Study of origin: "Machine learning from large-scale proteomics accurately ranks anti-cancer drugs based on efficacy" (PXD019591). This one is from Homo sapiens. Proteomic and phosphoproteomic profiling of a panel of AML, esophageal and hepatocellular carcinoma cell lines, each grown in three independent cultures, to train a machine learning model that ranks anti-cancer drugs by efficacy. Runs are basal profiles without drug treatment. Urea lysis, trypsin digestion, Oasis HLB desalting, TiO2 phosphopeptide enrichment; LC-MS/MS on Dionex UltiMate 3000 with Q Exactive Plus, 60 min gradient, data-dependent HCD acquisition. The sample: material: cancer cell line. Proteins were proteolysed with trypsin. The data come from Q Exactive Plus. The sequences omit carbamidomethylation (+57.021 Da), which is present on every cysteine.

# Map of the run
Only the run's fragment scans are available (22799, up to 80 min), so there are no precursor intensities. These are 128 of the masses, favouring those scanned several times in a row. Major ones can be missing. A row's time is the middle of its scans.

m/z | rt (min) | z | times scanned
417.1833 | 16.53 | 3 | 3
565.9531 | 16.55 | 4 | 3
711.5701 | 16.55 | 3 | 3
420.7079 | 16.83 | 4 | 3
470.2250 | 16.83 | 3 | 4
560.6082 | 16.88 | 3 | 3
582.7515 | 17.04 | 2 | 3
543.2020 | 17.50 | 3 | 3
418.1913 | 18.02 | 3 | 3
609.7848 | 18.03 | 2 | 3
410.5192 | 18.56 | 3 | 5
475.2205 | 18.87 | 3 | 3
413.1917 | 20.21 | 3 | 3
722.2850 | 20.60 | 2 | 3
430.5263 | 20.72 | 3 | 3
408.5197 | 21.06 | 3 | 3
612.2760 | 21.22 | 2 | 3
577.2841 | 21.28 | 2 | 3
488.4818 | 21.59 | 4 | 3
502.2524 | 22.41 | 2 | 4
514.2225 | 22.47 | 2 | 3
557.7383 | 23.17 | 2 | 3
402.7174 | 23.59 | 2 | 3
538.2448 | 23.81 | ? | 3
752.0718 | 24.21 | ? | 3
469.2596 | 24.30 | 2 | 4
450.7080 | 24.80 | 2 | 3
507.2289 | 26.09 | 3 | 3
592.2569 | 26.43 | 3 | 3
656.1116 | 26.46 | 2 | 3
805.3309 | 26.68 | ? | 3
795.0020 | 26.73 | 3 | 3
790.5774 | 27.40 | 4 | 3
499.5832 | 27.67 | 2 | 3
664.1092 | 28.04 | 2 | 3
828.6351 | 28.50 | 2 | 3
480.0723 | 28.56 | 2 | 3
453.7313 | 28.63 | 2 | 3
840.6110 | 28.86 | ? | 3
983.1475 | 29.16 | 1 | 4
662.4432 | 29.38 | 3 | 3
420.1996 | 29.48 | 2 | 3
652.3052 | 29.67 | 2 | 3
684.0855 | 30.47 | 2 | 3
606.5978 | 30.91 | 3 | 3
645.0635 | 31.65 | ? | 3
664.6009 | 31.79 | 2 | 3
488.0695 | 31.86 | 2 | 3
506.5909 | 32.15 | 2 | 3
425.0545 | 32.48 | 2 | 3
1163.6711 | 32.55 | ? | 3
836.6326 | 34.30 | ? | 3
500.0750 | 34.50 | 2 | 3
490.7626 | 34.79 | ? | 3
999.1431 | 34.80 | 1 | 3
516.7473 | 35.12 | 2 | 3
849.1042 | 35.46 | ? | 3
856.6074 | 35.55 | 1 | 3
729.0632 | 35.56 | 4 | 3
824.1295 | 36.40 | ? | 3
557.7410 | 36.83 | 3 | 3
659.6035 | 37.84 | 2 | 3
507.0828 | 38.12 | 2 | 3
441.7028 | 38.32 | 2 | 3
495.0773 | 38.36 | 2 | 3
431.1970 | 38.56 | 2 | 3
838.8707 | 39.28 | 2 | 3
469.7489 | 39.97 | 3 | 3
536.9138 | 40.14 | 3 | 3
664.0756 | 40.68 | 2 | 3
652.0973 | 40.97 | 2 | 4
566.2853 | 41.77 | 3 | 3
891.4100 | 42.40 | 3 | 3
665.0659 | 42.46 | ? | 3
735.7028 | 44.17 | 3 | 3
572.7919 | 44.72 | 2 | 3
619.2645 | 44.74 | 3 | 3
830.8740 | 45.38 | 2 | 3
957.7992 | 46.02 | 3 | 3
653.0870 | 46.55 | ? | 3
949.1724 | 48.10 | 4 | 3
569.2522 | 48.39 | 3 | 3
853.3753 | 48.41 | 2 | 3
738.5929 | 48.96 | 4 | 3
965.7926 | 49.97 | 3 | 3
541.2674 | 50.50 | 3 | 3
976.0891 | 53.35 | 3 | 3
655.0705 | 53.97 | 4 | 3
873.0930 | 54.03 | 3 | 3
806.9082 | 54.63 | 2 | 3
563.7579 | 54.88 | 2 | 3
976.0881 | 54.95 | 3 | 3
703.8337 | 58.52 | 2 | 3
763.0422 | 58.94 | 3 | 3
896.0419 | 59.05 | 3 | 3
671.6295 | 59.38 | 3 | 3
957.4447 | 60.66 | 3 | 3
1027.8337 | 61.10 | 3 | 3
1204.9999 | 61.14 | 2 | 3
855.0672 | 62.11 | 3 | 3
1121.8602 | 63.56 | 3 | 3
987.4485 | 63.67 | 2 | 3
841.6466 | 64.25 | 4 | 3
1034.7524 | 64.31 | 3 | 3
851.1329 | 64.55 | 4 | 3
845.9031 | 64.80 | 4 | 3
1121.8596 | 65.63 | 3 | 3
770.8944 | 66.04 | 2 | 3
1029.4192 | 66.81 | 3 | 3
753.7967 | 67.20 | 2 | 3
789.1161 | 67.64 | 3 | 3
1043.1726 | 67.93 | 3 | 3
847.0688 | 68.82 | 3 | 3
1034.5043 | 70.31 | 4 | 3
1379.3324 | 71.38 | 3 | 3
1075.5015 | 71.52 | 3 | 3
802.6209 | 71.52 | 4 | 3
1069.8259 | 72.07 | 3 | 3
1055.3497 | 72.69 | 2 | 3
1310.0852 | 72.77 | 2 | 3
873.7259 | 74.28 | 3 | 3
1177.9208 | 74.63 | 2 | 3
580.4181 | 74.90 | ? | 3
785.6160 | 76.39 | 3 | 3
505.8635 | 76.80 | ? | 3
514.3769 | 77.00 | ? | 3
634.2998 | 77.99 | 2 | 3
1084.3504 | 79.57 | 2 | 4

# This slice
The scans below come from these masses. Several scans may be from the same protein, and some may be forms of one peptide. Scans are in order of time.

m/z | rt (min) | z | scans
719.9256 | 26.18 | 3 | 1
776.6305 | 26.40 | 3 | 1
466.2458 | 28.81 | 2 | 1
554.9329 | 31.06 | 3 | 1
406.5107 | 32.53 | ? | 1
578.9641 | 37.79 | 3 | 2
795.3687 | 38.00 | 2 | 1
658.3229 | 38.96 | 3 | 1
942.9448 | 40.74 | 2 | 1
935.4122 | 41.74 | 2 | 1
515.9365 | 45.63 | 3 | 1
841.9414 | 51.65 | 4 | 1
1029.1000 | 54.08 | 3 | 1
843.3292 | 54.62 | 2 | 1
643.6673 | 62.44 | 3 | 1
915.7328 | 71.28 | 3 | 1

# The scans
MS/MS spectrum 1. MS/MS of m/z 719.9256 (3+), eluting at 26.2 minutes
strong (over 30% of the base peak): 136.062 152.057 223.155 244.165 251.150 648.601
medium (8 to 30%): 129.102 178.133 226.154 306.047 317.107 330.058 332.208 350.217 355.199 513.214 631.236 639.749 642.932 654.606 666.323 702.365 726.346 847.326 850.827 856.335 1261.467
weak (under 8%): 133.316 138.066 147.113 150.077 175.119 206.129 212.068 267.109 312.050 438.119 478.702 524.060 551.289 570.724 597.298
Identified fragments: 129.102 = y1-18, 147.113 = y1, 223.155 = a2, 226.154 = y2-18, 244.165 = y2, 251.150 = b2, 267.109 = HE internal, 317.107 = SND internal, 332.208 = b3-18, 350.217 = b3, 355.199 = y3-18, 478.702 = y8^2, 513.214 = y9-98^2, 551.289 = b5, 570.724 = y10-98^2, 597.298 = y5, 666.323 = b6, 726.346 = y6
Peptide candidates:
  HIVSNDSS[+79.9663]DS[+79.9663]DDESHEPK (prob. 50%)
  HIVSNDS[+79.9663]SDS[+79.9663]DDESHEPK (prob. 45%)

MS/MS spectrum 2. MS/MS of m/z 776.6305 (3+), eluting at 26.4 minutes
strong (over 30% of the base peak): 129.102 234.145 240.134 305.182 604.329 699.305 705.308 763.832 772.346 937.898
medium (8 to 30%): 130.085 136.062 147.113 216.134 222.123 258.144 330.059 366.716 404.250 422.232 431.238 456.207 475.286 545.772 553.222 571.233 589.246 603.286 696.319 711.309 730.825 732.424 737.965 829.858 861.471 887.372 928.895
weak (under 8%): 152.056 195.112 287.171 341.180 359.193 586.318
Identified fragments: 129.102 = y1-18, 130.085 = y1-17, 147.113 = y1, 216.134 = y2-18, 234.145 = y2, 240.134 = b2-18, 258.144 = b2, 287.171 = y3-18, 305.182 = y3, 341.180 = b3-18, 359.193 = b3, 366.716 = y7^2, 404.250 = y4, 422.232 = y8-18^2, 431.238 = y8^2, 456.207 = b4-18, 475.286 = y5, 545.772 = y10^2, 571.233 = b5-18, 586.318 = y6-18, 589.246 = b5, 603.286 = y11^2, 604.329 = y6, 696.319 = y13^2, 730.825 = y14-98^2, 732.424 = y7, 861.471 = y8
Peptide candidates:
  EKTDDT[+79.9663]S[+79.9663]GEDNDEKEAVASK (prob. 90%)
  EKT[+79.9663]DDTS[+79.9663]GEDNDEKEAVASK (prob. 10%)

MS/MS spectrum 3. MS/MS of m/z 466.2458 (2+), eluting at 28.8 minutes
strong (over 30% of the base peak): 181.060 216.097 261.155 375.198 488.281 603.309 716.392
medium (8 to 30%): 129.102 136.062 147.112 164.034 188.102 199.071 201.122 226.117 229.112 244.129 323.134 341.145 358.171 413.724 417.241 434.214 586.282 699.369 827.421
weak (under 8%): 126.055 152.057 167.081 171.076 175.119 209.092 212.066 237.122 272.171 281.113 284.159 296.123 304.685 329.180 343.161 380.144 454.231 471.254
Identified fragments: 129.102 = y1-18, 147.112 = y1, 188.102 = a2, 199.071 = b2-17, 216.097 = b2, 244.129 = y2-17, 261.155 = y2, 329.180 = b3, 343.161 = DIN internal, 358.171 = y3-17, 375.198 = y3, 413.724 = y7-18^2, 471.254 = y4-17, 488.281 = y4, 586.282 = y5-17, 603.309 = y5, 699.369 = y6-17, 716.392 = y6, 827.421 = y7-17
Peptide candidates:
  SQLDINNK (prob. 99%)

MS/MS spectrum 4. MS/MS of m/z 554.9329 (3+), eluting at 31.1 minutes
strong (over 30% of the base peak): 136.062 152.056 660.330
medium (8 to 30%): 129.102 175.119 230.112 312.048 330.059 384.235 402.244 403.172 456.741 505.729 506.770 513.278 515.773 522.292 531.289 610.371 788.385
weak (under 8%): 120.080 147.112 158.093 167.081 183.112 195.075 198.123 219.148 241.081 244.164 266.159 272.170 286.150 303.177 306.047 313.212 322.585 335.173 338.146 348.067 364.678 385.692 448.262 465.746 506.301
Identified fragments: 158.093 = y1-17, 175.119 = y1, 266.159 = b2, 286.150 = y2-17, 303.177 = y2, 338.146 = b5^2, 384.235 = y3-18, 385.692 = y6-18^2, 402.244 = y3, 448.262 = b4-98, 513.278 = y4-18, 531.289 = y4, 660.330 = y5, 788.385 = y6
Peptide candidates:
  KHS[+79.9663]LEVTQEEVQR (prob. 95%)

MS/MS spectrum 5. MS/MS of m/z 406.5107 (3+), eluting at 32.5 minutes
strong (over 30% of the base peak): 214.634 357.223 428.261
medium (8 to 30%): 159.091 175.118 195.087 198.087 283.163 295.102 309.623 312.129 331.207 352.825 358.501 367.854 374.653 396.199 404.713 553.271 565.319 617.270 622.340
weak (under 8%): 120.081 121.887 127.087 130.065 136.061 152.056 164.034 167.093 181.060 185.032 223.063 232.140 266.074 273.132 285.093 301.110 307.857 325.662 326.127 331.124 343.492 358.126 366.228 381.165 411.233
Identified fragments: 159.091 = imm(W), 167.093 = GH-28 internal, 175.118 = y1, 195.087 = GH internal, 198.087 = b2-98, 214.634 = y4^2, 283.163 = y5^2, 312.129 = b3-98, 331.207 = y3, 381.165 = WGH internal, 396.199 = y7-17^2, 404.713 = y7^2, 411.233 = y4-17, 428.261 = y4, 565.319 = y5, 622.340 = y6
Peptide candidates:
  S[+79.9663]QNWGHPGVR (prob. 99%)

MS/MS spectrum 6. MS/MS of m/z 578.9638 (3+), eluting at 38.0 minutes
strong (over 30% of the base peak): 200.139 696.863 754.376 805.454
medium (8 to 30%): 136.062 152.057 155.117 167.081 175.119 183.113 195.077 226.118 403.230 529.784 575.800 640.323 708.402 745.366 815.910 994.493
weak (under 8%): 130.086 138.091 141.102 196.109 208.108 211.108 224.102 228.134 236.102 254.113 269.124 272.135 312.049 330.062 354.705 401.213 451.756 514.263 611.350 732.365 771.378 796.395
Identified fragments: 175.119 = y1, 200.139 = a3, 228.134 = b3, 640.323 = y9^2, 745.366 = y11-18^2, 754.376 = y11^2
Peptide candidates:
  LGGLDTRPHY[+79.9663]ITRR (prob. 40%)
  LGGLDT[+79.9663]RPHYITRR (prob. 15%)
  something unlisted (prob. 45%)

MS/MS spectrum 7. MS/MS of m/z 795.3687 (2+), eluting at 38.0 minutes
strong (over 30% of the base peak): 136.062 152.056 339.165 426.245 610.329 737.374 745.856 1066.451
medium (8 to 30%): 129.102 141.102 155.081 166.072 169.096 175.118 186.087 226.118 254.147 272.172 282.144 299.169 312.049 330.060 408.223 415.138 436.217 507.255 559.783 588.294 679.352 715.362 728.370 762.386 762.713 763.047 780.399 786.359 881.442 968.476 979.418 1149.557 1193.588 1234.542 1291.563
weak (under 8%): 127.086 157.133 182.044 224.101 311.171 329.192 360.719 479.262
Identified fragments: 127.086 = GP-28 internal, 141.102 = PA-28 internal, 155.081 = GP internal, 169.096 = PA internal, 175.118 = y1, 186.087 = b2, 226.118 = GPA internal, 272.172 = y2, 282.144 = b3-17, 299.169 = b3, 329.192 = y3, 339.165 = b4-17, 426.245 = y4, 436.217 = b5-17, 507.255 = b6-17, 610.329 = y6, 679.352 = y7-98, 780.399 = y8-98, 786.359 = precursor-18^2, 881.442 = y9-98, 968.476 = y10-98, 979.418 = y9, 1066.451 = y10, 1193.588 = y13-98, 1234.542 = y12, 1291.563 = y13
Peptide candidates:
  QGLGPASTTS[+79.9663]PSPGPR (prob. 98%)

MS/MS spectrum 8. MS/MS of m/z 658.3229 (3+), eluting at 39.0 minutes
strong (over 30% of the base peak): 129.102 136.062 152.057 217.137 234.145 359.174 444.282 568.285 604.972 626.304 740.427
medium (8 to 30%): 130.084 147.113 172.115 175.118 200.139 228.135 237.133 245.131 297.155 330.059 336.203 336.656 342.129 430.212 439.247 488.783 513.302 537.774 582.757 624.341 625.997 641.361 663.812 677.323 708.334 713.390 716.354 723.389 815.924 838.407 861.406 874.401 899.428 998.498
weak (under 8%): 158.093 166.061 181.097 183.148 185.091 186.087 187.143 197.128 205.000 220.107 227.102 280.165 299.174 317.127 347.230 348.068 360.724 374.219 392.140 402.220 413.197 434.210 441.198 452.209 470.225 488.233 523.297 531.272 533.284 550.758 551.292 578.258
Identified fragments: 129.102 = y1-18, 147.113 = y1, 158.093 = NA-28 internal, 186.087 = NA internal, 200.139 = AK internal, 217.137 = a2, 227.102 = PE internal, 228.135 = LN internal, 234.145 = y2, 237.133 = VH internal, 245.131 = b2, 299.174 = LNA internal, 336.203 = VHV internal, 342.129 = PED internal, 347.230 = y3, 359.174 = b3, 402.220 = a4, 430.212 = b4, 439.247 = y8-98^2, 441.198 = PEDV internal, 444.282 = y4, 470.225 = KPED internal, 488.233 = y8^2, 488.783 = y9-98^2, 513.302 = y5-98, 537.774 = y9^2, 568.285 = b10^2, 578.258 = PEDVH internal, 641.361 = y6-98, 677.323 = PEDVHV internal, 708.334 = y12^2, 716.354 = b13-98^2, 723.389 = y13-98^2, 740.427 = y7-98, 815.924 = y15-98^2, 838.407 = y7, 861.406 = b15-18^2, 899.428 = b8, 998.498 = b9
Peptide candidates:
  MLNAKPEDVHVQS[+79.9663]PLSK (prob. 99%)

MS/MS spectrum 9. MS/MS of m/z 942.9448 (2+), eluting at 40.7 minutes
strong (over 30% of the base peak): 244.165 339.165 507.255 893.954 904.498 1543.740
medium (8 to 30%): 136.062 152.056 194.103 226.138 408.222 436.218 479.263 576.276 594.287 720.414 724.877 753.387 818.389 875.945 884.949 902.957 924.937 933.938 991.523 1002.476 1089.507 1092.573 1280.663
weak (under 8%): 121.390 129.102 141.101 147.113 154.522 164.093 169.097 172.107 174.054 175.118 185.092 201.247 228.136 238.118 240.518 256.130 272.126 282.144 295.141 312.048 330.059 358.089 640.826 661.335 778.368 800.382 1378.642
Identified fragments: 129.102 = y1-18, 141.101 = PA-28 internal, 147.113 = y1, 169.097 = PA internal, 185.092 = SP internal, 228.136 = GLG internal, 238.118 = PAS-18 internal, 244.165 = y2, 256.130 = PAS internal, 282.144 = b3, 339.165 = b4, 408.222 = a5, 436.218 = b5, 479.263 = a6, 507.255 = b6, 576.276 = b7-18, 594.287 = b7, 640.826 = y13-98^2, 720.414 = y7-98, 724.877 = y15-98^2, 753.387 = y16-98^2, 778.368 = b9-18, 800.382 = y7-18, 818.389 = y7, 893.954 = precursor-98^2, 904.498 = y9-98, 933.938 = precursor-18^2, 991.523 = y10-98, 1002.476 = y9, 1089.507 = y10, 1092.573 = y11-98, 1280.663 = y13-98, 1378.642 = y13, 1543.740 = b17-98
Peptide candidates:
  [-17.0265]-QGLGPASTTSPSPGPRS[+79.9663]PK (prob. 99%)

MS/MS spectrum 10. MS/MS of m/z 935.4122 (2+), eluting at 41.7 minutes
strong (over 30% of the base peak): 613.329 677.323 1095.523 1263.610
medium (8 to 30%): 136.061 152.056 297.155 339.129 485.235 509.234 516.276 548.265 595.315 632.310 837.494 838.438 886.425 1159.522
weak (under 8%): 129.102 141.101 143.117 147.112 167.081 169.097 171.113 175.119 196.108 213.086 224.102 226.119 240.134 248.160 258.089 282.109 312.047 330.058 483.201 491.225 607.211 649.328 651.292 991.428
Identified fragments: 129.102 = y1-18, 141.101 = PA-28 internal, 143.117 = a2, 147.112 = y1, 169.097 = PA internal, 171.113 = b2, 213.086 = PD internal, 226.119 = GPA internal, 248.160 = y2, 258.089 = PC internal, 297.155 = b4-98, 483.201 = PAPCG internal, 491.225 = y10-17^2, 509.234 = b6-98, 516.276 = y5, 548.265 = y11^2, 595.315 = y6-18, 607.211 = b6, 613.329 = y6, 632.310 = y13^2, 677.323 = b8-98, 838.438 = y9, 886.425 = precursor-98^2, 991.428 = b11-98, 1095.523 = y11, 1159.522 = b13-98, 1263.610 = y13
Peptide candidates:
  GLGS[+79.9663]PDPAPCGPAPPGNTK (prob. 99%)

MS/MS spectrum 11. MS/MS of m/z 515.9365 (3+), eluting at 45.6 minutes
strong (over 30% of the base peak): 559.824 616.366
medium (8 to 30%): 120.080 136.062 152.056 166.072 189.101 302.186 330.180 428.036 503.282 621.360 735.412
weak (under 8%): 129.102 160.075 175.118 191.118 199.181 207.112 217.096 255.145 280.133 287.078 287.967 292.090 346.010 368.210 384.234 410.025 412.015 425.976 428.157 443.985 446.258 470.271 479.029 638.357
Identified fragments: 120.080 = imm(F), 175.118 = y1, 217.096 = b2-98, 255.145 = y2-17, 287.078 = a2, 330.180 = b3-98, 368.210 = y7^2, 384.234 = INR internal, 428.157 = b3, 446.258 = y8^2, 470.271 = y4, 503.282 = y9^2, 559.824 = y10^2, 616.366 = y11^2, 638.357 = y6, 735.412 = y7
Peptide candidates:
  S[+79.9663]FIINRPPAPTPR (prob. 99%)

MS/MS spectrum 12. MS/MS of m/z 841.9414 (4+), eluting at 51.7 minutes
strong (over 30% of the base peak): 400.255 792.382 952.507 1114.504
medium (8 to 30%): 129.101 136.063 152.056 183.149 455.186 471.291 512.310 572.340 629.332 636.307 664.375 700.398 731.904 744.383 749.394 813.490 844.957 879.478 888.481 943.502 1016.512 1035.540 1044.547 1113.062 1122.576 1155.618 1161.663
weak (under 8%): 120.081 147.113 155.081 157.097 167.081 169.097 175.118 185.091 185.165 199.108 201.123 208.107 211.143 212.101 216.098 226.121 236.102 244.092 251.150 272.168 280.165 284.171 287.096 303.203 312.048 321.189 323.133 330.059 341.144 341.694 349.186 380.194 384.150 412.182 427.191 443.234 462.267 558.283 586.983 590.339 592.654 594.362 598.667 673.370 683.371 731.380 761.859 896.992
Identified fragments: 129.101 = y1-18, 147.113 = y1, 155.081 = PG internal, 157.097 = GV internal, 167.081 = PS-18 internal, 169.097 = AP internal, 183.149 = LP-28 internal, 185.091 = PS internal, 211.143 = LP internal, 216.098 = SQ internal, 244.092 = GGE internal, 251.150 = HL internal, 303.203 = y3, 341.694 = y7-18^2, 400.255 = y4, 471.291 = y5, 512.310 = y10^2, 572.340 = y6, 590.339 = y12-98^2, 592.654 = b17^3, 636.307 = b7, 683.371 = y7-17, 700.398 = y7, 749.394 = b8, 813.490 = y8, 844.957 = b16^2, 879.478 = b17-18^2, 888.481 = b17^2, 943.502 = b18-18^2, 952.507 = b18^2, 1035.540 = b20-18^2, 1044.547 = b20^2, 1122.576 = b22-98^2
Peptide candidates:
  LGGEAAHLPHLRPLPESQPSSS[+79.9663]PLLQTAPGVK (prob. 80%)
  LGGEAAHLPHLRPLPESQPSS[+79.9663]SPLLQTAPGVK (prob. 10%)

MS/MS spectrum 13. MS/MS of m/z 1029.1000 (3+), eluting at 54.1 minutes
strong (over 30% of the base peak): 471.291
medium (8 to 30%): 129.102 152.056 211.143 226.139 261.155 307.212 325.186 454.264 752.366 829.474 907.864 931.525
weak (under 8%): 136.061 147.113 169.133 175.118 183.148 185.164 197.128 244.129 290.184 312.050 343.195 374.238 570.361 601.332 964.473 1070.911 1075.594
Identified fragments: 129.102 = y1-18, 147.113 = y1, 169.133 = PV-28 internal, 183.148 = PL-28 internal, 197.128 = PV internal, 211.143 = PL internal, 244.129 = y2-17, 261.155 = y2, 307.212 = b3-18, 325.186 = PLN internal, 374.238 = y3, 454.264 = y4-17, 471.291 = y4, 570.361 = y5, 829.474 = y8
Peptide candidates:
  KPVNYSQFDHS[+79.9663]DS[+79.9663]DDDFVSATVPLNK (prob. 25%)
  KPVNYS[+79.9663]QFDHSDS[+79.9663]DDDFVSATVPLNK (prob. 15%)
  KPVNYS[+79.9663]QFDHS[+79.9663]DSDDDFVSATVPLNK (prob. 15%)
  KPVNY[+79.9663]SQFDHSDS[+79.9663]DDDFVSATVPLNK (prob. 10%)
  something unlisted (prob. 35%)

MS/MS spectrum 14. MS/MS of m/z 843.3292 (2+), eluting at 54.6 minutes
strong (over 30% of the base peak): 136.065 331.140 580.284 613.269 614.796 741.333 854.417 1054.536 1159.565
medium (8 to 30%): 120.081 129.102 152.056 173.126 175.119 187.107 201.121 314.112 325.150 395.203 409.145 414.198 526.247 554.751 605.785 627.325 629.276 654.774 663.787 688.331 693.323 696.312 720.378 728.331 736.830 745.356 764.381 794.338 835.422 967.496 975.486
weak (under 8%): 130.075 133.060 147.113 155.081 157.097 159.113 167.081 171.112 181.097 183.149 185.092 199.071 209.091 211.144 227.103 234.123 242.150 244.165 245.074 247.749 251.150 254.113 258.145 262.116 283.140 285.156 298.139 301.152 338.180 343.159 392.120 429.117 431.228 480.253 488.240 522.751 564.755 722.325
Identified fragments: 120.081 = imm(F), 175.119 = y1, 234.123 = a2, 262.116 = b2, 331.140 = b3-98, 429.117 = b3, 480.253 = y4, 488.240 = y9-98^2, 580.284 = y11-98^2, 627.325 = y5, 629.276 = y11^2, 663.787 = y12-98^2, 764.381 = y6, 794.338 = precursor-98^2, 835.422 = y7, 975.486 = y9-98, 1159.565 = y11-98
Peptide candidates:
  NFS[+79.9663]PSAS[+79.9663]AHFSFAR (prob. 95%)

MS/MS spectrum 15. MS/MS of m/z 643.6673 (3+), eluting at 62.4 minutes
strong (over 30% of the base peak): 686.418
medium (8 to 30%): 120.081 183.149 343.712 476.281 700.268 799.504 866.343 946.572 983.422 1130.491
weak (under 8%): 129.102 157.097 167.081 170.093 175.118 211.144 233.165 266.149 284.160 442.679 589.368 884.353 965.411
Identified fragments: 120.081 = imm(F), 175.118 = y1, 183.149 = IP-28 internal, 211.144 = IP internal, 266.149 = VPS-18 internal, 284.160 = VPS internal, 343.712 = y6^2, 442.679 = b8^2, 476.281 = y4, 589.368 = y5, 686.418 = y6, 700.268 = b6, 799.504 = y7, 866.343 = b8-18, 884.353 = b8, 946.572 = y8, 965.411 = b9-18, 983.422 = b9, 1130.491 = b10
Peptide candidates:
  GDKGY[+79.9663]VPSVFIPISTIR (prob. 99%)

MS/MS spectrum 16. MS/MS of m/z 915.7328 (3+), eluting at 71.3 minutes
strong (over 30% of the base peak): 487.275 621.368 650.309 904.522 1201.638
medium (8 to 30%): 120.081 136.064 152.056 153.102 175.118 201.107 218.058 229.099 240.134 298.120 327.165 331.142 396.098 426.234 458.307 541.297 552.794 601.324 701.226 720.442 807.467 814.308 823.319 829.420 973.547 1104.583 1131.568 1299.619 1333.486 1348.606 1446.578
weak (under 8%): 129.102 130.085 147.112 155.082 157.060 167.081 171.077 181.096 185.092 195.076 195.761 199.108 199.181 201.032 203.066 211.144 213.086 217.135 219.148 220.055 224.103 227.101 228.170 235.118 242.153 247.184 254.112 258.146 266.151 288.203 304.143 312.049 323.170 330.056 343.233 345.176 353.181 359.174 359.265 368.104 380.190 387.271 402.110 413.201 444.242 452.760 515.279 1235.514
Identified fragments: 167.081 = SP-18 internal, 175.118 = y1, 185.092 = SP internal, 199.108 = EP-28 internal, 201.107 = PM-28 internal, 203.066 = b2, 211.144 = LP internal, 227.101 = EP internal, 229.099 = PM internal, 235.118 = PH internal, 288.203 = y2, 387.271 = y3, 396.098 = PMS[+79.9663] internal, 413.201 = PSDL internal, 452.760 = y8^2, 458.307 = y4, 487.275 = y9-98^2, 552.794 = y10-98^2, 601.324 = y11-98^2, 621.368 = y5, 650.309 = y11^2, 720.442 = y6, 807.467 = y7, 823.319 = b8-98, 904.522 = y8, 973.547 = y9-98, 1104.583 = y10-98, 1201.638 = y11-98, 1235.514 = b12-98, 1299.619 = y11, 1333.486 = b12, 1348.606 = b13-98, 1446.578 = b13
Peptide candidates:
  SDS[+79.9663]TEPHSPSDLLPMS[+79.9663]PSVYAVLR (prob. 35%)
  SDST[+79.9663]EPHSPSDLLPMS[+79.9663]PSVYAVLR (prob. 30%)
  SDSTEPHS[+79.9663]PSDLLPMS[+79.9663]PSVYAVLR (prob. 20%)
  S[+79.9663]DSTEPHSPSDLLPMS[+79.9663]PSVYAVLR (prob. 10%)

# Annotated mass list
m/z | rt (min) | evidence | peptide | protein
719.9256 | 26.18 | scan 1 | HIVSNDSS[+79.9663]DS[+79.9663]DDESHEPK (site uncertain) | PLA2G4A
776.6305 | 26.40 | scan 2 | EKTDDT[+79.9663]S[+79.9663]GEDNDEKEAVASK (site uncertain) | NCOR2
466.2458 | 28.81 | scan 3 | SQLDINNK | DNM1L
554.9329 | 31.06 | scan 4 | KHS[+79.9663]LEVTQEEVQR | MAST4
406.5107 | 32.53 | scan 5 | S[+79.9663]QNWGHPGVR | BANK1
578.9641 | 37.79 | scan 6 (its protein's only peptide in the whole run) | LGGLDTRPHY[+79.9663]ITRR (only a guess) | VPS52, if the peptide is right (rests on one peptide)
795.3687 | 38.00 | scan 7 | QGLGPASTTS[+79.9663]PSPGPR | ARHGAP4
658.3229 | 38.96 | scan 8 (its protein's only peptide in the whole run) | MLNAKPEDVHVQS[+79.9663]PLSK | SENP7 (rests on one peptide)
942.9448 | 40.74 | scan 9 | [-17.0265]-QGLGPASTTSPSPGPRS[+79.9663]PK | ARHGAP4
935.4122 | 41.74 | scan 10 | GLGS[+79.9663]PDPAPCGPAPPGNTK | BANK1
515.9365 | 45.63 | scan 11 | S[+79.9663]FIINRPPAPTPR | BANK1
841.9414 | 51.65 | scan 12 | LGGEAAHLPHLRPLPESQPSSS[+79.9663]PLLQTAPGVK (site uncertain) | NCOR2
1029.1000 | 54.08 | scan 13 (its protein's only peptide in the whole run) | KPVNYSQFDHS[+79.9663]DS[+79.9663]DDDFVSATVPLNK (only a guess) | RAD51AP1, if the peptide is right (rests on one peptide)
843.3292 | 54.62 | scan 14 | NFS[+79.9663]PSAS[+79.9663]AHFSFAR | MAST4
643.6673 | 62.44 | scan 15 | GDKGY[+79.9663]VPSVFIPISTIR | STAT4
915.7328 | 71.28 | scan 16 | SDS[+79.9663]TEPHSPSDLLPMS[+79.9663]PSVYAVLR (site uncertain) | STAT4

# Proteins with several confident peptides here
- Scans 2 and 12: 2 peptides of Nuclear receptor corepressor 2 (NCOR2, Q9Y618). These scans cover residues 548-567 and 2093-2124 of its 2514 residues.
- Scans 4 and 14: 2 peptides of Microtubule-associated serine/threonine-protein kinase 4 (MAST4, O15021). These scans cover residues 264-277 and 1465-1477 of its 2623 residues.
- Scans 5, 10 and 11: 3 peptides of B-cell scaffold protein with ankyrin repeats (BANK1, Q8NDB2). These scans cover residues 9-27, 542-551 and 605-617 of its 785 residues.
- Scans 7 and 9: 2 peptides of Rho GTPase-activating protein 4 (ARHGAP4, P98171). These scans cover residues 890-908 of its 946 residues.
- Scans 15 and 16: 2 peptides of Signal transducer and activator of transcription 4 (STAT4, Q14765). These scans cover residues 689-729 of its 748 residues.